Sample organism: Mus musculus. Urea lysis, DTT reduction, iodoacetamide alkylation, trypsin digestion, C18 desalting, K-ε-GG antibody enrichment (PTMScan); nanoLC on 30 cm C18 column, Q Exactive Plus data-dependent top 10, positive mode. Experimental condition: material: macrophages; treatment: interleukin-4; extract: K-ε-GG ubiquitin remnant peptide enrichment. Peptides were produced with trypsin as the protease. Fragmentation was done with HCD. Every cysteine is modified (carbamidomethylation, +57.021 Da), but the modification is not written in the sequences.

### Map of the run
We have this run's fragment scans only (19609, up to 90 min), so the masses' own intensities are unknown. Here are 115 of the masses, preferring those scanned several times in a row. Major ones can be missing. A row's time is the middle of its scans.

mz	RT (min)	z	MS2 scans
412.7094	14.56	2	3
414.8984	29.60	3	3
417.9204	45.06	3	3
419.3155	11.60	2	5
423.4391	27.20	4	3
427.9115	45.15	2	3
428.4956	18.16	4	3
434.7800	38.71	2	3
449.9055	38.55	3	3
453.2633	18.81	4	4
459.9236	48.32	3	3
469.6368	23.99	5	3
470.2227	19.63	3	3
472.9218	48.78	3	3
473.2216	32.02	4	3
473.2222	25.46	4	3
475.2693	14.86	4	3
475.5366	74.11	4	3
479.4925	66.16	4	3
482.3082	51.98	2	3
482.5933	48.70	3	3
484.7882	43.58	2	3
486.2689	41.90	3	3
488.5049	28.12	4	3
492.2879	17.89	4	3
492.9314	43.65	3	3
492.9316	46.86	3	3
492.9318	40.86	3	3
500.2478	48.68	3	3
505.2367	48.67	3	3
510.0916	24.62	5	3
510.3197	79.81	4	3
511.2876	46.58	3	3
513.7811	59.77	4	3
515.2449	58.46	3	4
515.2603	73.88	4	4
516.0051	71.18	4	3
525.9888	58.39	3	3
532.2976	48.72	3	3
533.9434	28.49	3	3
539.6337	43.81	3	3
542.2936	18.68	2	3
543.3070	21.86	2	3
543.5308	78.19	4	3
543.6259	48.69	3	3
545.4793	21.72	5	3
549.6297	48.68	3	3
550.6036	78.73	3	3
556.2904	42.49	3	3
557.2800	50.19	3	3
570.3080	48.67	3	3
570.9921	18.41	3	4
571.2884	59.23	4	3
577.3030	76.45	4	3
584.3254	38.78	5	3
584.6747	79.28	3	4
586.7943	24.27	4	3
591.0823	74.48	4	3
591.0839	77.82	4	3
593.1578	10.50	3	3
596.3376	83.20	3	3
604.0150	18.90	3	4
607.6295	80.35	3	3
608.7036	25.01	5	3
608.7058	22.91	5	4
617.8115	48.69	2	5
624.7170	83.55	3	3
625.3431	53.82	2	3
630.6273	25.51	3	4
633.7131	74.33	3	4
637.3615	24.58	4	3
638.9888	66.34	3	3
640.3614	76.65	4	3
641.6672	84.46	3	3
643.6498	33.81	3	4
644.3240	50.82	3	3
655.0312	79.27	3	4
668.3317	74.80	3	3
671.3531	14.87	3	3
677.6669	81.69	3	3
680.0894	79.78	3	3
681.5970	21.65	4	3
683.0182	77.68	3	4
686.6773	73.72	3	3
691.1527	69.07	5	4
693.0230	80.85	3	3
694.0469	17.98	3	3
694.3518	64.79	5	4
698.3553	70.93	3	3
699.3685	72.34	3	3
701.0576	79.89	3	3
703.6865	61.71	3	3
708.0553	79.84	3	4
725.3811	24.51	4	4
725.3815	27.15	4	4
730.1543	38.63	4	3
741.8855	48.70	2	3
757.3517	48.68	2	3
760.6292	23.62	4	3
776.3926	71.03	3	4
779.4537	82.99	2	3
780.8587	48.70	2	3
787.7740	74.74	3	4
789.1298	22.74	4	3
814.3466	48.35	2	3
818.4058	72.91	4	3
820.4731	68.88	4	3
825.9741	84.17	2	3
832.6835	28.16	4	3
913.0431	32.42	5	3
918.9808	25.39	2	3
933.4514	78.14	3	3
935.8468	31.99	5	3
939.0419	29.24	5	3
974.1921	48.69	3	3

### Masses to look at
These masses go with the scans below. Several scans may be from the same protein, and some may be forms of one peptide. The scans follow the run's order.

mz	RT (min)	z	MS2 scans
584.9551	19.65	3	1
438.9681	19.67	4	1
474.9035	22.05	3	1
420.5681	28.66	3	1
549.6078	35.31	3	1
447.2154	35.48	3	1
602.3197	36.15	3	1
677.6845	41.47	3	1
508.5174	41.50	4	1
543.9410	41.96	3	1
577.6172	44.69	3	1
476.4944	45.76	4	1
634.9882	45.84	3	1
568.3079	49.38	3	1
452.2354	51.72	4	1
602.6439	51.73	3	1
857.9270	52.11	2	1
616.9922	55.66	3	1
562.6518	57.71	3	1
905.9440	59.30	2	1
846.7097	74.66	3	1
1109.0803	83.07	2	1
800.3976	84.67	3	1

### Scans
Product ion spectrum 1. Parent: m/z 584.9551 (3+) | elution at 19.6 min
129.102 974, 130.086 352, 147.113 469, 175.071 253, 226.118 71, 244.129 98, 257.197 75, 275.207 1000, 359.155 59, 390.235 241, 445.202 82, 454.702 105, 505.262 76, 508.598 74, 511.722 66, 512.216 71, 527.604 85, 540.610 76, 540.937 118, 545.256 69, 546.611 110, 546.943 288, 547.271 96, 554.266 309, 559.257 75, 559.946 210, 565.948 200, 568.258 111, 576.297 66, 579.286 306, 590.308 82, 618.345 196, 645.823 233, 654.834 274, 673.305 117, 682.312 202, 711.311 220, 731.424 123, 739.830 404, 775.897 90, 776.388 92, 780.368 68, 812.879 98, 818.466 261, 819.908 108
Fragment annotation: 129.102 [y1-H2O], 130.086 [y1-NH3], 147.113 [y1], 175.071 [a2], 244.129 [y4-H2O++], 257.197 [y2-H2O], 275.207 [y2], 359.155 [DDK internal], 390.235 [y3], 445.202 [b3], 505.262 [y4], 511.722 [b8++], 546.611 [y13+++], 559.257 [b9-H2O++], 568.258 [b9++], 579.286 [precursor-NH3+++], 590.308 [y10++], 618.345 [y5], 645.823 [y11-H2O++], 654.834 [y11++], 673.305 [b11-H2O++], 682.312 [b11++], 711.311 [b5], 731.424 [y6], 739.830 [b12++], 775.897 [y12++], 818.466 [y7]
Top hit: DSK[GG]EHSHSLLDDKK
Estimated confidence: almost certain
From: Regulator of G-protein signaling 1 (Rgs1, Q9JL25)

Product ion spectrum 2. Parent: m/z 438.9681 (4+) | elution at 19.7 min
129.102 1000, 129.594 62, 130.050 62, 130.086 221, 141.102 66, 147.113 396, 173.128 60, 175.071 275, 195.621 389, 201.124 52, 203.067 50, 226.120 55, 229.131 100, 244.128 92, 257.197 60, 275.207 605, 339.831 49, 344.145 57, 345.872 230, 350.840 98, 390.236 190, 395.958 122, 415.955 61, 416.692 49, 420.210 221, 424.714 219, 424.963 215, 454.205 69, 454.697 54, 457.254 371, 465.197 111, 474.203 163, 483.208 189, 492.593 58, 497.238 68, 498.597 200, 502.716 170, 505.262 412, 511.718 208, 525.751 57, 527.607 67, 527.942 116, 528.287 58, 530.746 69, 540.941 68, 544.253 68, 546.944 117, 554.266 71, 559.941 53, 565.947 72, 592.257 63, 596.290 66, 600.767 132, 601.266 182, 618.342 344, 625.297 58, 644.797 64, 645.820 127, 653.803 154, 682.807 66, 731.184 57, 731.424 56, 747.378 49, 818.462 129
Same neutral mass as scan 1, at another charge and at about the same time. Shared peaks include that scan's b8++, y1, y2, y3, y4, y5, y6 and y7.
Fragment annotation: 129.102 [y1-H2O], 129.594 [y2-NH3++], 130.086 [y1-NH3], 147.113 [y1], 175.071 [a2], 195.621 [y3++], 203.067 [b2], 244.128 [y4-H2O++], 257.197 [y2-H2O], 275.207 [y2], 344.145 [LDD internal], 390.236 [y3], 502.716 [b8-H2O++], 505.262 [y4], 511.718 [b8++], 618.342 [y5], 645.820 [y11-H2O++], 731.424 [y6], 818.462 [y7]
Top hit: DSK[GG]EHSHSLLDDKK
Estimated confidence: almost certain
From: Regulator of G-protein signaling 1 (Rgs1, Q9JL25)

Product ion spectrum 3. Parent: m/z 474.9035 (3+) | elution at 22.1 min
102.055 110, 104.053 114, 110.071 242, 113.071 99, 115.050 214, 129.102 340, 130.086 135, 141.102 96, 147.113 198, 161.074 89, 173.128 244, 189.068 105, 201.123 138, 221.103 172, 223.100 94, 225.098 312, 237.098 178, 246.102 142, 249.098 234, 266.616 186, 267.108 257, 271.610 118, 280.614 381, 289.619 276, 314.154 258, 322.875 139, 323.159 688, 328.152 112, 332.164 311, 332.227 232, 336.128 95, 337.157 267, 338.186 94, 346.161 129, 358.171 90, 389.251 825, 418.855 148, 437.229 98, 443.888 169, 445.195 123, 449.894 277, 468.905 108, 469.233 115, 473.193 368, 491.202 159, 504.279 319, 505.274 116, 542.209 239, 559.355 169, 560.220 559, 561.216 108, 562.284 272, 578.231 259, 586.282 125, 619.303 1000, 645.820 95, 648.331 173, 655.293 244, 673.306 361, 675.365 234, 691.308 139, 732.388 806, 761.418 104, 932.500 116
Fragment annotation: 102.055 [a1], 110.071 [immonium H], 129.102 [y1-H2O], 130.086 [y1-NH3], 147.113 [y1], 173.128 [SL-CO internal], 201.123 [SL internal], 225.098 [HS internal], 237.098 [b4-H2O++], 246.102 [b4++], 249.098 [b2-H2O], 267.108 [b2], 280.614 [b5-H2O++], 289.619 [b5++], 336.128 [b3-H2O], 337.157 [b6-H2O++], 346.161 [b6++], 358.171 [DK[GG] internal], 389.251 [y2], 468.905 [precursor-H2O+++], 469.233 [precursor-NH3+++], 473.193 [b4-H2O], 491.202 [b4], 504.279 [y3], 560.220 [b5-H2O], 578.231 [b5], 586.282 [LDDK[GG] internal], 619.303 [y4], 673.306 [b6-H2O], 691.308 [b6], 732.388 [y5], 932.500 [y7]
Top hit: EHSHSLLDDK[GG]K
Estimated confidence: almost certain
From: Regulator of G-protein signaling 1 (Rgs1, Q9JL25)

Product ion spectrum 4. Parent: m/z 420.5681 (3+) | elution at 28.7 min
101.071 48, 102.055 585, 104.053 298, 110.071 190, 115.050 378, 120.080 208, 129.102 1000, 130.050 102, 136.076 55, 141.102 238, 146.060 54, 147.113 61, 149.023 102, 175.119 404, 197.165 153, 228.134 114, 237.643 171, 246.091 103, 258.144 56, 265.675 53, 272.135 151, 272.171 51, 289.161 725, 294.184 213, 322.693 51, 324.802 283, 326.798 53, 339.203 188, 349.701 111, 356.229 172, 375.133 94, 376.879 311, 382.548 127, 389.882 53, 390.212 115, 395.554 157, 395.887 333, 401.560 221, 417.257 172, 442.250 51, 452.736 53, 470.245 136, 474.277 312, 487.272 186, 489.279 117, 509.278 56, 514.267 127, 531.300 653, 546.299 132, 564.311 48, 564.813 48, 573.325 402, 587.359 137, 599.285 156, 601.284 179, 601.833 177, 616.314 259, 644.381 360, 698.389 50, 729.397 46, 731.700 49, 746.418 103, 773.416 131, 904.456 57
Fragment annotation: 102.055 [immonium E], 104.053 [immonium M], 175.119 [y1], 272.135 [y2-NH3], 289.161 [y2], 322.693 [y4++], 339.203 [b3-NH3], 356.229 [b3], 375.133 [NME internal], 452.736 [y6++], 470.245 [b4-NH3], 487.272 [b4], 514.267 [y3-NH3], 531.300 [y3], 599.285 [b5-NH3], 616.314 [b5], 644.381 [y4], 729.397 [b6], 773.416 [y5], 904.456 [y6]
Top hit: KINMELK[GG]NR
Estimated confidence: almost certain
From: Acidic leucine-rich nuclear phosphoprotein 32 family member E (Anp32e, P97822)

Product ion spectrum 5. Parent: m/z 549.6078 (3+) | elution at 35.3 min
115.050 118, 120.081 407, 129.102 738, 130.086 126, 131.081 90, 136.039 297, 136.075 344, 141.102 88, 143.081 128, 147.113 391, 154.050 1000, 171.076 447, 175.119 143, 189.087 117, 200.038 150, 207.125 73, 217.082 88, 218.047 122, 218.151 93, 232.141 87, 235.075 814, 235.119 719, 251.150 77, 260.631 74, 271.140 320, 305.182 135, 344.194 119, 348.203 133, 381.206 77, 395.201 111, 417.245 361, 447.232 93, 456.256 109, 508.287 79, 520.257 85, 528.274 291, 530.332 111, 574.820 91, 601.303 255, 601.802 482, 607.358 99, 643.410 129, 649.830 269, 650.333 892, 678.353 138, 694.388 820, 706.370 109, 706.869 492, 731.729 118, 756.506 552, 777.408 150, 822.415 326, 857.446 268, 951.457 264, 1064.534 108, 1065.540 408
Fragment annotation: 129.102 [y1-H2O], 130.086 [y1-NH3], 147.113 [y1], 171.076 [b2-CH4SO], 218.151 [y2], 235.075 [b2], 305.182 [y3], 348.203 [IPH internal], 601.303 [y10++], 601.802 [y10++ 13C], 649.830 [y11++], 650.333 [y11++ 13C], 706.370 [y12++], 706.869 [y12++ 13C], 822.415 [y7], 951.457 [y8], 1064.534 [y9], 1065.540 [y9 13C]
Top hit: SM[Oxidation]IPHLESGMK[GG]SAK selected as M+1
Estimated confidence: almost certain
From: Regulator of G-protein signaling 1 (Rgs1, Q9JL25)

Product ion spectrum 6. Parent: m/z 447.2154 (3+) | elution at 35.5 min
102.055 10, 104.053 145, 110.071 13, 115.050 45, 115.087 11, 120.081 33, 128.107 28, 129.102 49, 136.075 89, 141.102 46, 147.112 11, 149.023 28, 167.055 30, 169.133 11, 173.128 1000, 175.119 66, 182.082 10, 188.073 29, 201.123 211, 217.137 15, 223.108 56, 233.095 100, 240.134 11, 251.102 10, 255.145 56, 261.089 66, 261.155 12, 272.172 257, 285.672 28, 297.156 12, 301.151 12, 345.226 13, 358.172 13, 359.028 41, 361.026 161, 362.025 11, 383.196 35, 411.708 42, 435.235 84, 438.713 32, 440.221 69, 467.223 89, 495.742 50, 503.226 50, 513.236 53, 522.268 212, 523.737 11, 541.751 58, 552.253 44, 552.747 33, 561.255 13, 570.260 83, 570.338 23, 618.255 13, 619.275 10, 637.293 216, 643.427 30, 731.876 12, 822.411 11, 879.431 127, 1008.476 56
Fragment annotation: 102.055 [immonium E], 104.053 [immonium M], 136.075 [immonium Y], 173.128 [a2], 175.119 [y1], 201.123 [b2], 223.108 [SY-CO internal], 233.095 [ME-CO internal], 251.102 [SY internal], 255.145 [y2-NH3], 261.089 [ME internal], 272.172 [y2], 358.172 [K[GG]D internal], 435.235 [y3], 440.221 [y6++], 503.226 [MEK[GG] internal], 522.268 [y4], 561.255 [y8-H2O++], 570.260 [y8++], 618.255 [MEK[GG]D internal], 637.293 [y5], 879.431 [y6], 1008.476 [y7]
Top hit: SLMEK[GG]DSYPR
Estimated confidence: almost certain
From: Regulator of G-protein signaling 1 (Rgs1, Q9JL25) (or a close relative)

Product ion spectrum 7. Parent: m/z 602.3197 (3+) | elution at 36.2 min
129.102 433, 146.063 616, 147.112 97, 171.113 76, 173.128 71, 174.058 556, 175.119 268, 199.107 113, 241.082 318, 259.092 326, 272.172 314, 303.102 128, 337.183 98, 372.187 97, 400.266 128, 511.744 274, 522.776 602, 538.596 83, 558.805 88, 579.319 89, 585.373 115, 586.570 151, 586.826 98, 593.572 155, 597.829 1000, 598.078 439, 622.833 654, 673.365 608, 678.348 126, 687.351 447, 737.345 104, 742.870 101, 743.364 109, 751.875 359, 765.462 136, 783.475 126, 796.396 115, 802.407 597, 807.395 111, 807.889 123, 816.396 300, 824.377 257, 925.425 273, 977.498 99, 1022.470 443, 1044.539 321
Fragment annotation: 129.102 [y1-H2O], 147.112 [y1], 511.744 [y9++], 585.373 [b4], 737.345 [y6], 765.462 [b6-H2O], 783.475 [b6], 824.377 [y7], 925.425 [y8], 1022.470 [y9]
Top hit: K[GG]IKTPTPTSFDEAQK
Estimated confidence: more likely than not
Also possible: KIK[GG]TPTPTSFDEAQK (less likely)
The site of the modification is ambiguous.
From: Regulator of G-protein signaling 1 (Rgs1, Q9JL25)

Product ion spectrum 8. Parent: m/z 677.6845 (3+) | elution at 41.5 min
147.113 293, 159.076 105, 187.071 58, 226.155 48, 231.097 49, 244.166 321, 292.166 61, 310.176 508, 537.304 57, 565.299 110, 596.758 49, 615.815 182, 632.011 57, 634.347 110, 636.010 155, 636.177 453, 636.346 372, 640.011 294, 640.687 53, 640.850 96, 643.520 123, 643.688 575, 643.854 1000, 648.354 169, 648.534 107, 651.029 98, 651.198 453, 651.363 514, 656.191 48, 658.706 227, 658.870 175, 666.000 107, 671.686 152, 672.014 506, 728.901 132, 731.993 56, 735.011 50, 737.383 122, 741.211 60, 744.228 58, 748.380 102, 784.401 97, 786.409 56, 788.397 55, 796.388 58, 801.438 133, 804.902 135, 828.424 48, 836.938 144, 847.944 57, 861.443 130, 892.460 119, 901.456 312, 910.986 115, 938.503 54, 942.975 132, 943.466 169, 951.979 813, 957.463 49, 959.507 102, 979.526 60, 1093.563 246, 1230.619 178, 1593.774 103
Fragment annotation: 147.113 [y1], 231.097 [TE internal], 292.166 [y2-H2O], 310.176 [y2], 537.304 [y4], 615.815 [y9++], 671.686 [precursor-H2O+++], 672.014 [precursor-NH3+++], 728.901 [y11++], 737.383 [y6], 784.401 [b7-NH3], 786.409 [y12++], 796.388 [b13-NH3++], 801.438 [b7], 804.902 [b13++], 828.424 [y13-NH3++], 836.938 [y13++], 861.443 [b14++], 892.460 [y14-H2O++], 901.456 [y14++], 938.503 [b8], 942.975 [b15++], 943.466 [y15-NH3++], 951.979 [y15++], 979.526 [y7], 1093.563 [y8], 1230.619 [y9]
Top hit: KTETDLLHNK[GG]AENIYK
Estimated confidence: highly likely
From: Regulator of G-protein signaling 1 (Rgs1, Q9JL25)

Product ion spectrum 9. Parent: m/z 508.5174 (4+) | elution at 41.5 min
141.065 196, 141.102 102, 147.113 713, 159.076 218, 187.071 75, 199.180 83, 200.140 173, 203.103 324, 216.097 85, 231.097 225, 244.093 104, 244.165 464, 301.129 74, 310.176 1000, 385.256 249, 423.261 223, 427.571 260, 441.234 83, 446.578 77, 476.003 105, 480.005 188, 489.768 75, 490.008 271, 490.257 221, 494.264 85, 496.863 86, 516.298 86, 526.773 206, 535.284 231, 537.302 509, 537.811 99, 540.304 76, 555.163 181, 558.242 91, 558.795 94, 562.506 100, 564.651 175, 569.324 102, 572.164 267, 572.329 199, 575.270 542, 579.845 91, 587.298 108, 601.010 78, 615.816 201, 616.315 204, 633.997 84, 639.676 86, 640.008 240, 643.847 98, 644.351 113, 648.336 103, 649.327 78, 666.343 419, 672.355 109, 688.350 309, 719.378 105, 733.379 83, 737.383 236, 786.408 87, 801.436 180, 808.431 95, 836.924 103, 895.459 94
Same neutral mass as scan 8, at another charge and at about the same time. The peaks in common include scan 8's b7, y1, y2, y4, y6, y9++, y12++ and y13++.
Fragment annotation: 147.113 [y1], 203.103 [TE-CO internal], 216.097 [EN-CO internal], 231.097 [TE internal], 244.093 [EN internal], 310.176 [y2], 423.261 [y3], 490.257 [y7++], 526.773 [b9++], 537.302 [y4], 558.242 [b5-NH3], 575.270 [b5], 615.816 [y9++], 616.315 [y9++ 13C], 648.336 [y5-H2O], 649.327 [y5-NH3], 666.343 [y5], 672.355 [y10++], 688.350 [b6], 719.378 [y6-H2O], 737.383 [y6], 786.408 [y12++], 801.436 [b7], 836.924 [y13++]
Top hit: KTETDLLHNK[GG]AENIYK
Estimated confidence: almost certain
From: Regulator of G-protein signaling 1 (Rgs1, Q9JL25)

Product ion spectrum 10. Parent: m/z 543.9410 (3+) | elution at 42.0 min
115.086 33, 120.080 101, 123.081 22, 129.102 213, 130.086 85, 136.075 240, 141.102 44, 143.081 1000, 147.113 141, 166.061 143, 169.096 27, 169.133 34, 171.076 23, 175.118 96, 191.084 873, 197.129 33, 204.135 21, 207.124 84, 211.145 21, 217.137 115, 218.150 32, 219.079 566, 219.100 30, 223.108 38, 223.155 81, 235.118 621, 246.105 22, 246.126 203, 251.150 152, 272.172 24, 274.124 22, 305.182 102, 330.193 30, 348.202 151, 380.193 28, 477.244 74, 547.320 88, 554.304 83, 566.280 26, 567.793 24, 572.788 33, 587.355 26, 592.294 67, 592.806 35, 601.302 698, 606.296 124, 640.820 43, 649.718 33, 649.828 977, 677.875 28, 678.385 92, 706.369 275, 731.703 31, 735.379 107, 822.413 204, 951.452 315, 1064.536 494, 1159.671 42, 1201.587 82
Fragment annotation: 129.102 [y1-H2O], 130.086 [y1-NH3], 147.113 [y1], 191.084 [a2], 207.124 [PH-CO internal], 211.145 [IP internal], 218.150 [y2], 219.079 [b2], 223.155 [HL-CO internal], 235.118 [PH internal], 251.150 [HL internal], 305.182 [y3], 348.202 [IPH internal], 380.193 [HLE internal], 477.244 [PHLE internal], 547.320 [y4], 566.280 [b5], 592.294 [y10-H2O++], 601.302 [y10++], 640.820 [y11-H2O++], 649.828 [y11++], 706.369 [y12++], 735.379 [y6], 822.413 [y7], 951.452 [y8], 1064.536 [y9], 1201.587 [y10]
Top hit: SMIPHLESGMK[GG]SAK
Estimated confidence: almost certain
From: Regulator of G-protein signaling 1 (Rgs1, Q9JL25)

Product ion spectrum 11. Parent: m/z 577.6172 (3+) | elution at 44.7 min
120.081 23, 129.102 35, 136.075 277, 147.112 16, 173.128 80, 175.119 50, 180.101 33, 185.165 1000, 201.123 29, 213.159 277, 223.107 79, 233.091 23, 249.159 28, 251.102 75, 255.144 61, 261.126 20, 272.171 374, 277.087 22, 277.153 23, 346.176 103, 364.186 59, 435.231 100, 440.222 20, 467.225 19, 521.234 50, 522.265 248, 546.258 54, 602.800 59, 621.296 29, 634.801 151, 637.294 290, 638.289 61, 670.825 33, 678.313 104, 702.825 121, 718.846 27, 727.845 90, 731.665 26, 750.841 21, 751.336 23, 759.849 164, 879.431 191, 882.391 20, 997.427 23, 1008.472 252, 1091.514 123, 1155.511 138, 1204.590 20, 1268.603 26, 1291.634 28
Against scan 6, the neutral mass is about 391.21 Da heavier. Recurring here: that scan's y1, y2, y3, y4, y5, y6, y6++ and y7.
Fragment annotation: 136.075 [immonium Y], 173.128 [SL-CO internal], 175.119 [y1], 185.165 [a2], 201.123 [SL internal], 213.159 [b2], 223.107 [YS-CO internal], 233.091 [YS-H2O internal], 249.159 [IY-CO internal], 251.102 [YS internal], 255.144 [y2-NH3], 261.126 [LM[Oxidation] internal], 272.171 [y2], 277.087 [M[Oxidation]E internal], 277.153 [IY internal], 346.176 [IYS-H2O internal], 364.186 [IYS internal], 435.231 [y3], 440.222 [y6++], 522.265 [y4], 602.800 [y9-CH4SO++], 634.801 [y9++], 637.294 [y5], 678.313 [y10++], 727.845 [y11-CH4SO++], 750.841 [y11-H2O++], 751.336 [y11-NH3++], 759.849 [y11++], 879.431 [y6], 1008.472 [y7], 1091.514 [y8-CH4SO], 1155.511 [y8], 1204.590 [y9-CH4SO], 1268.603 [y9], 1291.634 [y10-CH4SO]
Top hit: VIYSLM[Oxidation]EK[GG]DSYPR
Estimated confidence: almost certain
From: Regulator of G-protein signaling 1 (Rgs1, Q9JL25)

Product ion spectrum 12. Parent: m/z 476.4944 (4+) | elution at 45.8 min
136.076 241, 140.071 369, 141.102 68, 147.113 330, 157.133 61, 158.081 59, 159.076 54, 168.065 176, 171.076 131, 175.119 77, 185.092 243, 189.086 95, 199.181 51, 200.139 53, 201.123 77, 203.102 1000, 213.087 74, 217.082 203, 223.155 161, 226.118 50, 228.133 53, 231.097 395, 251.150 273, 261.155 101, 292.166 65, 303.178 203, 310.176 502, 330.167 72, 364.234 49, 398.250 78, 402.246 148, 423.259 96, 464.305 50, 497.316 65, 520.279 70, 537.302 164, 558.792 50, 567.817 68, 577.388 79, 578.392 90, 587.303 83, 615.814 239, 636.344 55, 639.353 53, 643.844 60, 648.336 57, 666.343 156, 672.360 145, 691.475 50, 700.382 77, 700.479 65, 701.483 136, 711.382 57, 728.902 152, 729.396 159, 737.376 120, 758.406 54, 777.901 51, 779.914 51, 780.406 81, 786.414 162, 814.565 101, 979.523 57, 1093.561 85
Relative to scan 8, the neutral mass is about 128.08 Da lighter. Recurring here: that scan's y2, y4, y6, y7, y8, y9++, y11++ and y12++.
Fragment annotation: 136.076 [immonium Y], 147.113 [y1], 189.086 [TD-CO internal], 200.139 [NI-CO internal], 203.102 [a2], 213.087 [b2-H2O], 217.082 [TD internal], 223.155 [LH-CO internal], 228.133 [NI internal], 231.097 [b2], 251.150 [LH internal], 292.166 [y2-H2O], 310.176 [y2], 330.167 [TDL internal], 364.234 [LLH internal], 423.259 [y3], 520.279 [y4-NH3], 537.302 [y4], 615.814 [y9++], 648.336 [y5-H2O], 666.343 [y5], 672.360 [y10++], 728.902 [y11++], 737.376 [y6], 777.901 [y12-NH3++], 786.414 [y12++], 979.523 [y7], 1093.561 [y8]
Top hit: TETDLLHNK[GG]AENIYK
Estimated confidence: almost certain
From: Regulator of G-protein signaling 1 (Rgs1, Q9JL25)

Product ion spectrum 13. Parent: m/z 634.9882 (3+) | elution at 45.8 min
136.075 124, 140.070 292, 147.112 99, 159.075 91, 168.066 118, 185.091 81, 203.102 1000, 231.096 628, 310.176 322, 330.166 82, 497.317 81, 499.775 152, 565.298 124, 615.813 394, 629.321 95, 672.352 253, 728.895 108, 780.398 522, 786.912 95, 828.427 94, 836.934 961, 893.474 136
The same neutral mass as scan 12, in a different charge state and at about the same time. The peaks in common include scan 12's b2, y1, y2, y9++, y10++ and y11++.
Fragment annotation: 136.075 [immonium Y], 147.112 [y1], 203.102 [a2], 231.096 [b2], 310.176 [y2], 330.166 [TDL internal], 615.813 [y9++], 672.352 [y10++], 728.895 [y11++], 828.427 [y13-NH3++], 836.934 [y13++]
Top hit: TETDLLHNK[GG]AENIYK
Estimated confidence: highly likely
From: Regulator of G-protein signaling 1 (Rgs1, Q9JL25)

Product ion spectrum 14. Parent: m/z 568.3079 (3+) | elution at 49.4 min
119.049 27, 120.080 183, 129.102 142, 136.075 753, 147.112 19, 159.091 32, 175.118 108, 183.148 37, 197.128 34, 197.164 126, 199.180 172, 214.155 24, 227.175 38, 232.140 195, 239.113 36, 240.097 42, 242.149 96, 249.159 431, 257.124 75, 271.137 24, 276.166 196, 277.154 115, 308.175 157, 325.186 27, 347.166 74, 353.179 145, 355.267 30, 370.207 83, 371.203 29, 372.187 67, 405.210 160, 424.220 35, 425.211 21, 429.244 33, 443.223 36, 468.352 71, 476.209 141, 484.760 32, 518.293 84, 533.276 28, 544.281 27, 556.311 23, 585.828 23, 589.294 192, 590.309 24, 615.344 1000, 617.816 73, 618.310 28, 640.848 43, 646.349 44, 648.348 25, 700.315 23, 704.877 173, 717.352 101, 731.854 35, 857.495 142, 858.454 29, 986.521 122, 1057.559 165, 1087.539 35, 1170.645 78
Fragment annotation: 136.075 [immonium Y], 175.118 [y1], 214.155 [LQ-CO internal], 242.149 [LQ internal], 249.159 [a2], 257.124 [QQ internal], 276.166 [y2], 277.154 [b2], 308.175 [y5++], 370.207 [LQQ internal], 372.187 [EK[GG] internal], 405.210 [b3], 425.211 [AEK[GG]-H2O internal], 429.244 [y6++], 443.223 [AEK[GG] internal], 484.760 [y7-H2O++], 518.293 [y4], 533.276 [b4], 556.311 [LAEK[GG] internal], 585.828 [y9++], 615.344 [y5], 640.848 [b10-H2O++], 646.349 [b5], 704.877 [y11-H2O++], 986.521 [y7], 1057.559 [y8], 1170.645 [y9]
Top hit: YLQQLAEK[GG]PLETR
Estimated confidence: almost certain
From: AMP deaminase 2 (Ampd2, Q9DBT5)

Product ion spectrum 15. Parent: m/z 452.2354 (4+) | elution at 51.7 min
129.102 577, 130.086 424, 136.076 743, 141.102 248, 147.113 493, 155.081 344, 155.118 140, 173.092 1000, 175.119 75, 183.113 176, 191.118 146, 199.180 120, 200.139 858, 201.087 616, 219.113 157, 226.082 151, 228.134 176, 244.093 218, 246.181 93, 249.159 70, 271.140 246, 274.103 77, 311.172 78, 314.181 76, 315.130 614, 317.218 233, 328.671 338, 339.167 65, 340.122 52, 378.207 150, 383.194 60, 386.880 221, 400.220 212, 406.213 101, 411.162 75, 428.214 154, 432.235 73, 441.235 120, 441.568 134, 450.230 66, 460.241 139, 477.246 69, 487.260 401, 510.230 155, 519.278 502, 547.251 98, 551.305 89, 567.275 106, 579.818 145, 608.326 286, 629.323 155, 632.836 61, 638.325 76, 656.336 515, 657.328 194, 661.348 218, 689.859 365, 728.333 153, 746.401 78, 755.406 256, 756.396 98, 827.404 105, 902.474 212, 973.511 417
Fragment annotation: 129.102 [y1-H2O], 130.086 [y1-NH3], 136.076 [immonium Y], 147.113 [y1], 173.092 [a2], 191.118 [AF-CO internal], 200.139 [NI-CO internal], 201.087 [b2], 219.113 [AF internal], 226.082 [EN-H2O internal], 228.134 [NI internal], 244.093 [EN internal], 246.181 [y2], 274.103 [SDA internal], 314.181 [K[GG]A internal], 315.130 [b3], 317.218 [y3], 328.671 [y6++], 340.122 [HSD internal], 378.207 [y7++], 400.220 [a4], 411.162 [HSDA internal], 428.214 [b4], 460.241 [y11+++], 477.246 [YK[GG]A internal], 487.260 [y9++], 519.278 [y5], 608.326 [y10++], 638.325 [y6-H2O], 656.336 [y6], 689.859 [y11++], 746.401 [y12++], 755.406 [y7], 902.474 [y8], 973.511 [y9]
Top hit: AENIYK[GG]AFVHSDAVK
Estimated confidence: almost certain
From: Regulator of G-protein signaling 1 (Rgs1, Q9JL25)

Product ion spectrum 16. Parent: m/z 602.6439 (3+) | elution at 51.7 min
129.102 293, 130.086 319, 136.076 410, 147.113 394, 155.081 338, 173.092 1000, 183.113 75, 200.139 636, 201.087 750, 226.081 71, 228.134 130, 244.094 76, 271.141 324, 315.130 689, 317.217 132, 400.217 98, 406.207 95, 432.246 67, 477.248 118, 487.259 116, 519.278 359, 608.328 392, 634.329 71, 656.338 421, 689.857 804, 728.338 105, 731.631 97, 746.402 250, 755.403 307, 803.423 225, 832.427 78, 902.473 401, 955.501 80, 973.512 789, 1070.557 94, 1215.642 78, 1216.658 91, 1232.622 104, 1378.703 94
Same neutral mass as scan 15, in a different charge state and at about the same time. The peaks in common include that scan's y6, y7, y8, y9, y9++, y10++, y11++ and y12++.
Fragment annotation: 129.102 [y1-H2O], 130.086 [y1-NH3], 136.076 [immonium Y], 147.113 [y1], 173.092 [a2], 200.139 [NI-CO internal], 201.087 [b2], 226.081 [EN-H2O internal], 228.134 [NI internal], 244.094 [EN internal], 315.130 [b3], 317.217 [y3], 406.207 [YK[GG] internal], 432.246 [y4], 477.248 [YK[GG]A internal], 487.259 [y9++], 519.278 [y5], 608.328 [y10++], 656.338 [y6], 689.857 [y11++], 746.402 [y12++], 755.403 [y7], 803.423 [y13++], 902.473 [y8], 955.501 [y9-H2O], 973.512 [y9], 1215.642 [y10], 1378.703 [y11]
Top hit: AENIYK[GG]AFVHSDAVK
Estimated confidence: almost certain
From: Regulator of G-protein signaling 1 (Rgs1, Q9JL25)

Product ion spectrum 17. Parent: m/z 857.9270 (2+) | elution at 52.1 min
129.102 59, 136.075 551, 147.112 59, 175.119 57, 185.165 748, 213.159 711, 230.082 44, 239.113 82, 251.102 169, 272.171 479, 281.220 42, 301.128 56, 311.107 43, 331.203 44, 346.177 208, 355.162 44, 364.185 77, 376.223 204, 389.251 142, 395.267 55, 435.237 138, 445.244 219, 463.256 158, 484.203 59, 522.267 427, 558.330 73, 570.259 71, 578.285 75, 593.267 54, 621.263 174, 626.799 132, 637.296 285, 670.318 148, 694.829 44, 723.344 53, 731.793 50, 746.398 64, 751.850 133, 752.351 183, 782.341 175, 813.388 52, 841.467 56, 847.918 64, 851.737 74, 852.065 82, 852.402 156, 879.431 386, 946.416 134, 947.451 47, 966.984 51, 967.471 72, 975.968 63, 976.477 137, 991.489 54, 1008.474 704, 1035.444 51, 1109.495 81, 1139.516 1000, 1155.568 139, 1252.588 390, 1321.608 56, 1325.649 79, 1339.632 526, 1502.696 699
Against scan 11, the neutral mass is about 15.99 Da lighter. The peaks in common include that scan's b2, y1, y2, y3, y4, y5, y6 and y7. Moved by the same mass, divided by the ion's charge: that scan's y8 to 1139.516, y9 to 1252.588, y9++ to 626.799, y10++ to 670.318, y11++ to 751.850.
Fragment annotation: 136.075 [immonium Y], 175.119 [y1], 185.165 [a2], 213.159 [b2], 251.102 [YS internal], 272.171 [y2], 346.177 [IYS-H2O internal], 364.185 [IYS internal], 376.223 [b3], 435.237 [y3], 445.244 [b4-H2O], 463.256 [b4], 522.267 [y4], 558.330 [b5-H2O], 570.259 [y8++], 626.799 [y9++], 637.296 [y5], 670.318 [y10++], 751.850 [y11++], 752.351 [y11++ 13C], 879.431 [y6], 1008.474 [y7], 1139.516 [y8], 1252.588 [y9], 1321.608 [y10-H2O], 1339.632 [y10], 1502.696 [y11]
Top hit: VIYSLMEK[GG]DSYPR
Estimated confidence: almost certain
From: Regulator of G-protein signaling 1 (Rgs1, Q9JL25)

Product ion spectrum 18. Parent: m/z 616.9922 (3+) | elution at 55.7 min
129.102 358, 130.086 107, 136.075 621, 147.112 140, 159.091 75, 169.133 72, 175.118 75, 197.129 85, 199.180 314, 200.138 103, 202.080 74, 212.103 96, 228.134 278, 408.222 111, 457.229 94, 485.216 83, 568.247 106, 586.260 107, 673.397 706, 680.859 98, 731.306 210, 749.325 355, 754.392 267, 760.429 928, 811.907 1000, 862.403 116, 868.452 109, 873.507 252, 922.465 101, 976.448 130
Fragment annotation: 129.102 [y1-H2O], 130.086 [y1-NH3], 136.075 [immonium Y], 147.112 [y1], 200.138 [NL-CO internal], 212.103 [PN internal], 228.134 [NL internal], 485.216 [b4], 568.247 [b5-H2O], 586.260 [b5], 673.397 [y5], 731.306 [b6-H2O], 749.325 [b6], 760.429 [y6], 862.403 [b7], 873.507 [y7], 976.448 [b8]
Top hit: CPNLTYLNLSGNK[GG]IK
Estimated confidence: almost certain
From: Acidic leucine-rich nuclear phosphoprotein 32 family member E (Anp32e, P97822)

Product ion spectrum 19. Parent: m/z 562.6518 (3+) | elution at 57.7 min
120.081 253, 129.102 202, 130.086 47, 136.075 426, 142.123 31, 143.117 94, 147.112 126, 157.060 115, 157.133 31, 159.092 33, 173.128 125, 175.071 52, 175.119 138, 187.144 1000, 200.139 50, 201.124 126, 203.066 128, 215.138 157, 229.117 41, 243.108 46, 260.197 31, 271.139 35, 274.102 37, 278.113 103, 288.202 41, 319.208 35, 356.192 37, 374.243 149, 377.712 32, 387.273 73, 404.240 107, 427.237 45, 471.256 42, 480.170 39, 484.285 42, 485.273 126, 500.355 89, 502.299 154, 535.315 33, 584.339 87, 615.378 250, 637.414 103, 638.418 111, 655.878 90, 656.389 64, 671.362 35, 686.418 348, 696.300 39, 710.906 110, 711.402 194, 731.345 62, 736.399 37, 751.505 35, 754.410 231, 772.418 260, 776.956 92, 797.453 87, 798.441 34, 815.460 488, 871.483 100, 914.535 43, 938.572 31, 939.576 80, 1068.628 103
Fragment annotation: 129.102 [y1-H2O], 130.086 [y1-NH3], 147.112 [y1], 260.197 [y2], 356.192 [LQN internal], 374.243 [y3], 377.712 [b6-H2O++], 427.237 [b7-H2O++], 471.256 [b3], 484.285 [y4-H2O], 485.273 [y4-NH3], 502.299 [y4], 584.339 [b4], 615.378 [y5], 671.362 [b5], 686.418 [y6], 754.410 [b6-H2O], 772.418 [b6], 797.453 [y7-H2O], 798.441 [y7-NH3], 815.460 [y7], 871.483 [b7], 914.535 [y8]
Top hit: IK[GG]DLSTVEALQNLK
Estimated confidence: almost certain
From: Acidic leucine-rich nuclear phosphoprotein 32 family member E (Anp32e, P97822)

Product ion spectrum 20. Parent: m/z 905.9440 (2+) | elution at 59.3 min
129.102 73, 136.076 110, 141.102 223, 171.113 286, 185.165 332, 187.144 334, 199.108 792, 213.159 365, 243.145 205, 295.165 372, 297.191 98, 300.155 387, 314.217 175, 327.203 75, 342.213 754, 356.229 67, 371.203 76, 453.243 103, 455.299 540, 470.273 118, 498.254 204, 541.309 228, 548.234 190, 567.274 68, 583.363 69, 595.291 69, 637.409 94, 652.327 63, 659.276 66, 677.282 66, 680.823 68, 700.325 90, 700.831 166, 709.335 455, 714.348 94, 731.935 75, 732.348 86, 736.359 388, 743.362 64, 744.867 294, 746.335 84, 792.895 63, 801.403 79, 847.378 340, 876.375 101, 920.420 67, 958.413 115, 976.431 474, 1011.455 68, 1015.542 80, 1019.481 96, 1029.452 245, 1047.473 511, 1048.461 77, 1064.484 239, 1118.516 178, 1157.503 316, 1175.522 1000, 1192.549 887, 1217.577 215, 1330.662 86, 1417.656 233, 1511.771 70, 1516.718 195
Fragment annotation: 136.076 [immonium Y], 171.113 [a2], 185.165 [VI-CO internal], 199.108 [b2], 213.159 [VI internal], 295.165 [y2], 300.155 [b3], 314.217 [K[GG]V-CO internal], 342.213 [K[GG]V internal], 371.203 [QK[GG] internal], 455.299 [K[GG]VI internal], 470.273 [QK[GG]V internal], 498.254 [b5], 541.309 [AQK[GG]V internal], 548.234 [PTSFD internal], 567.274 [b6-H2O], 677.282 [PTSFDE internal], 700.325 [b12-H2O++], 700.831 [b12-NH3++], 709.335 [b12++], 714.348 [b7-H2O], 732.348 [b7], 847.378 [b8], 958.413 [b9-H2O], 976.431 [b9], 1029.452 [b10-H2O], 1047.473 [b10], 1157.503 [b11-H2O], 1175.522 [b11], 1417.656 [b12], 1516.718 [b13]
Top hit: TPTPTSFDEAQK[GG]VIY
Estimated confidence: almost certain
From: Regulator of G-protein signaling 1 (Rgs1, Q9JL25)

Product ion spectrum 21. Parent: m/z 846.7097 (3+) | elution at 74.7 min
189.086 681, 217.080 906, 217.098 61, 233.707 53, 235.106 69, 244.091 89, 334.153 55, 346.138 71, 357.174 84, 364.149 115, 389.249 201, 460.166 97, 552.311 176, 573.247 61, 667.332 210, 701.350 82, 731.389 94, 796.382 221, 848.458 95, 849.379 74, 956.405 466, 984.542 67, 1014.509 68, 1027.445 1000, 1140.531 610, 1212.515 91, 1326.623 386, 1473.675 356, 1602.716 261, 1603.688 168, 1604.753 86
Fragment annotation: 189.086 [a2], 217.080 [b2], 217.098 [FS-H2O internal], 235.106 [FS internal], 244.091 [EN internal], 334.153 [FW internal], 346.138 [b3-H2O], 357.174 [ENI internal], 364.149 [b3], 389.249 [y2], 460.166 [SEEN internal], 552.311 [y3], 667.332 [y4], 796.382 [y5], 956.405 [y6], 1027.445 [y7], 1140.531 [y8], 1473.675 [y10], 1602.716 [y11]
Top hit: SEFSEENIEFWLACEDYK[GG]K
Estimated confidence: almost certain
From: Regulator of G-protein signaling 1 (Rgs1, Q9JL25)

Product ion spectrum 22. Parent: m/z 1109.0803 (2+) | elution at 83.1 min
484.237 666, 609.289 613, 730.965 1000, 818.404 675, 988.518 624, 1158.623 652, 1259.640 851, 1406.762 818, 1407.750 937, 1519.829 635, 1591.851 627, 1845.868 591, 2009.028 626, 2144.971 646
Fragment annotation: 484.237 [PDSLA internal], 609.289 [b6-H2O], 818.404 [y6], 988.518 [y8], 1158.623 [y10], 1406.762 [y12], 1519.829 [y13]
Top hit: [Acetyl]-ATPDSLALFTGLGLSENK[GG]AR
Estimated confidence: highly likely
From: Glutamine--tRNA ligase (Qars1, Q8BML9)

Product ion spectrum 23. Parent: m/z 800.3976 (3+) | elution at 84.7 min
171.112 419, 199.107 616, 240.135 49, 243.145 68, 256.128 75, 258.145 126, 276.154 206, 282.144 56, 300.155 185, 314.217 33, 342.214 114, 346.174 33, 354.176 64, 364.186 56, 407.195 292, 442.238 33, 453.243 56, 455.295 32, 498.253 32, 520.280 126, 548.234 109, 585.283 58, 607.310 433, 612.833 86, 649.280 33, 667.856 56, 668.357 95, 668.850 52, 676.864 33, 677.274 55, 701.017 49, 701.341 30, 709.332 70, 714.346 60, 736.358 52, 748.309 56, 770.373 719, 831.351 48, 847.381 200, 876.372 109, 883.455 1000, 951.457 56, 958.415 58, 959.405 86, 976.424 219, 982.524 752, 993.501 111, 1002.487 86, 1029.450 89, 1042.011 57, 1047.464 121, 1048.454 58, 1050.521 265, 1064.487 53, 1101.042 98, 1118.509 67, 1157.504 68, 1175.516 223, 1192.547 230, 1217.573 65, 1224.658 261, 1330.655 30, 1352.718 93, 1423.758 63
Against scan 20, the neutral mass is about 588.30 Da heavier. Shared peaks include scan 20's b2, b3, b5, b8, b9, b10, b11 and b12++. Moved by the same mass: scan 20's y2 to 883.455 (y7 here).
Fragment annotation: 171.112 [a2], 199.107 [b2], 258.145 [y2-H2O], 276.154 [y2], 282.144 [b3-H2O], 300.155 [b3], 314.217 [K[GG]V-CO internal], 342.214 [K[GG]V internal], 346.174 [IYS-H2O internal], 364.186 [IYS internal], 407.195 [y3], 442.238 [y7++], 455.295 [K[GG]VI internal], 498.253 [b5], 520.280 [y4], 548.234 [PTSFD internal], 585.283 [b6], 607.310 [y5], 612.833 [y9++], 667.856 [y10-H2O++], 668.357 [y10-NH3++], 676.864 [y10++], 677.274 [PTSFDE internal], 709.332 [b12++], 714.346 [b7-H2O], 770.373 [y6], 847.381 [b8], 883.455 [y7], 951.457 [y15++], 958.415 [b9-H2O], 976.424 [b9], 982.524 [y8], 1029.450 [b10-H2O], 1042.011 [y17-NH3++], 1047.464 [b10], 1050.521 [y17++], 1101.042 [y18++], 1157.504 [b11-H2O], 1175.516 [b11], 1224.658 [y9], 1352.718 [y10], 1423.758 [y11]
Top hit: TPTPTSFDEAQK[GG]VIYSLMEK
Estimated confidence: almost certain
From: Regulator of G-protein signaling 1 (Rgs1, Q9JL25)

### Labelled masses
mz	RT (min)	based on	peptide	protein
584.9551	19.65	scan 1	DSK[GG]EHSHSLLDDKK	Rgs1
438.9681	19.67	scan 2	DSK[GG]EHSHSLLDDKK	Rgs1
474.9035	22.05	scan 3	EHSHSLLDDK[GG]K	Rgs1
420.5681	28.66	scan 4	KINMELK[GG]NR	Anp32e
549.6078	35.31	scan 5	SM[Oxidation]IPHLESGMK[GG]SAK selected as M+1	Rgs1
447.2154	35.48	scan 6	SLMEK[GG]DSYPR	Rgs1 (or a close relative)
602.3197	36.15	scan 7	K[GG]IKTPTPTSFDEAQK (site uncertain)	Rgs1
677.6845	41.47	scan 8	KTETDLLHNK[GG]AENIYK	Rgs1
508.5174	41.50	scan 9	KTETDLLHNK[GG]AENIYK	Rgs1
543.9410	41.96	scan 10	SMIPHLESGMK[GG]SAK	Rgs1
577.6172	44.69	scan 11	VIYSLM[Oxidation]EK[GG]DSYPR	Rgs1
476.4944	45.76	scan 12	TETDLLHNK[GG]AENIYK	Rgs1
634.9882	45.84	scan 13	TETDLLHNK[GG]AENIYK	Rgs1
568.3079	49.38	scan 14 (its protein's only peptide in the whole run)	YLQQLAEK[GG]PLETR	Ampd2 (rests on one peptide)
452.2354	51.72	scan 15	AENIYK[GG]AFVHSDAVK	Rgs1
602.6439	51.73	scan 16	AENIYK[GG]AFVHSDAVK	Rgs1
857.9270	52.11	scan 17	VIYSLMEK[GG]DSYPR	Rgs1
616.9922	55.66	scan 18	CPNLTYLNLSGNK[GG]IK	Anp32e
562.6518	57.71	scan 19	IK[GG]DLSTVEALQNLK	Anp32e
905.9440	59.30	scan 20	TPTPTSFDEAQK[GG]VIY	Rgs1
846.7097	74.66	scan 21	SEFSEENIEFWLACEDYK[GG]K	Rgs1
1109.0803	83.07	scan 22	[Acetyl]-ATPDSLALFTGLGLSENK[GG]AR	Qars1
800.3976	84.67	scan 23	TPTPTSFDEAQK[GG]VIYSLMEK	Rgs1

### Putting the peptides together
- Scans 1, 2, 3, 5, 6, 7, 8, 9, 10, 11, 12, 13, 15, 16, 17, 20, 21 and 23: 12 peptides of Regulator of G-protein signaling 1 (Rgs1, Q9JL25). These scans cover residues 25-38, 56-69, 105-147 and 162-189 of its 209 residues. 1 of the peptides could also come from a close relative.
- Scans 4, 18 and 19: 3 peptides of Acidic leucine-rich nuclear phosphoprotein 32 family member E (Anp32e, P97822). These scans cover residues 6-14 and 87-113 of its 260 residues.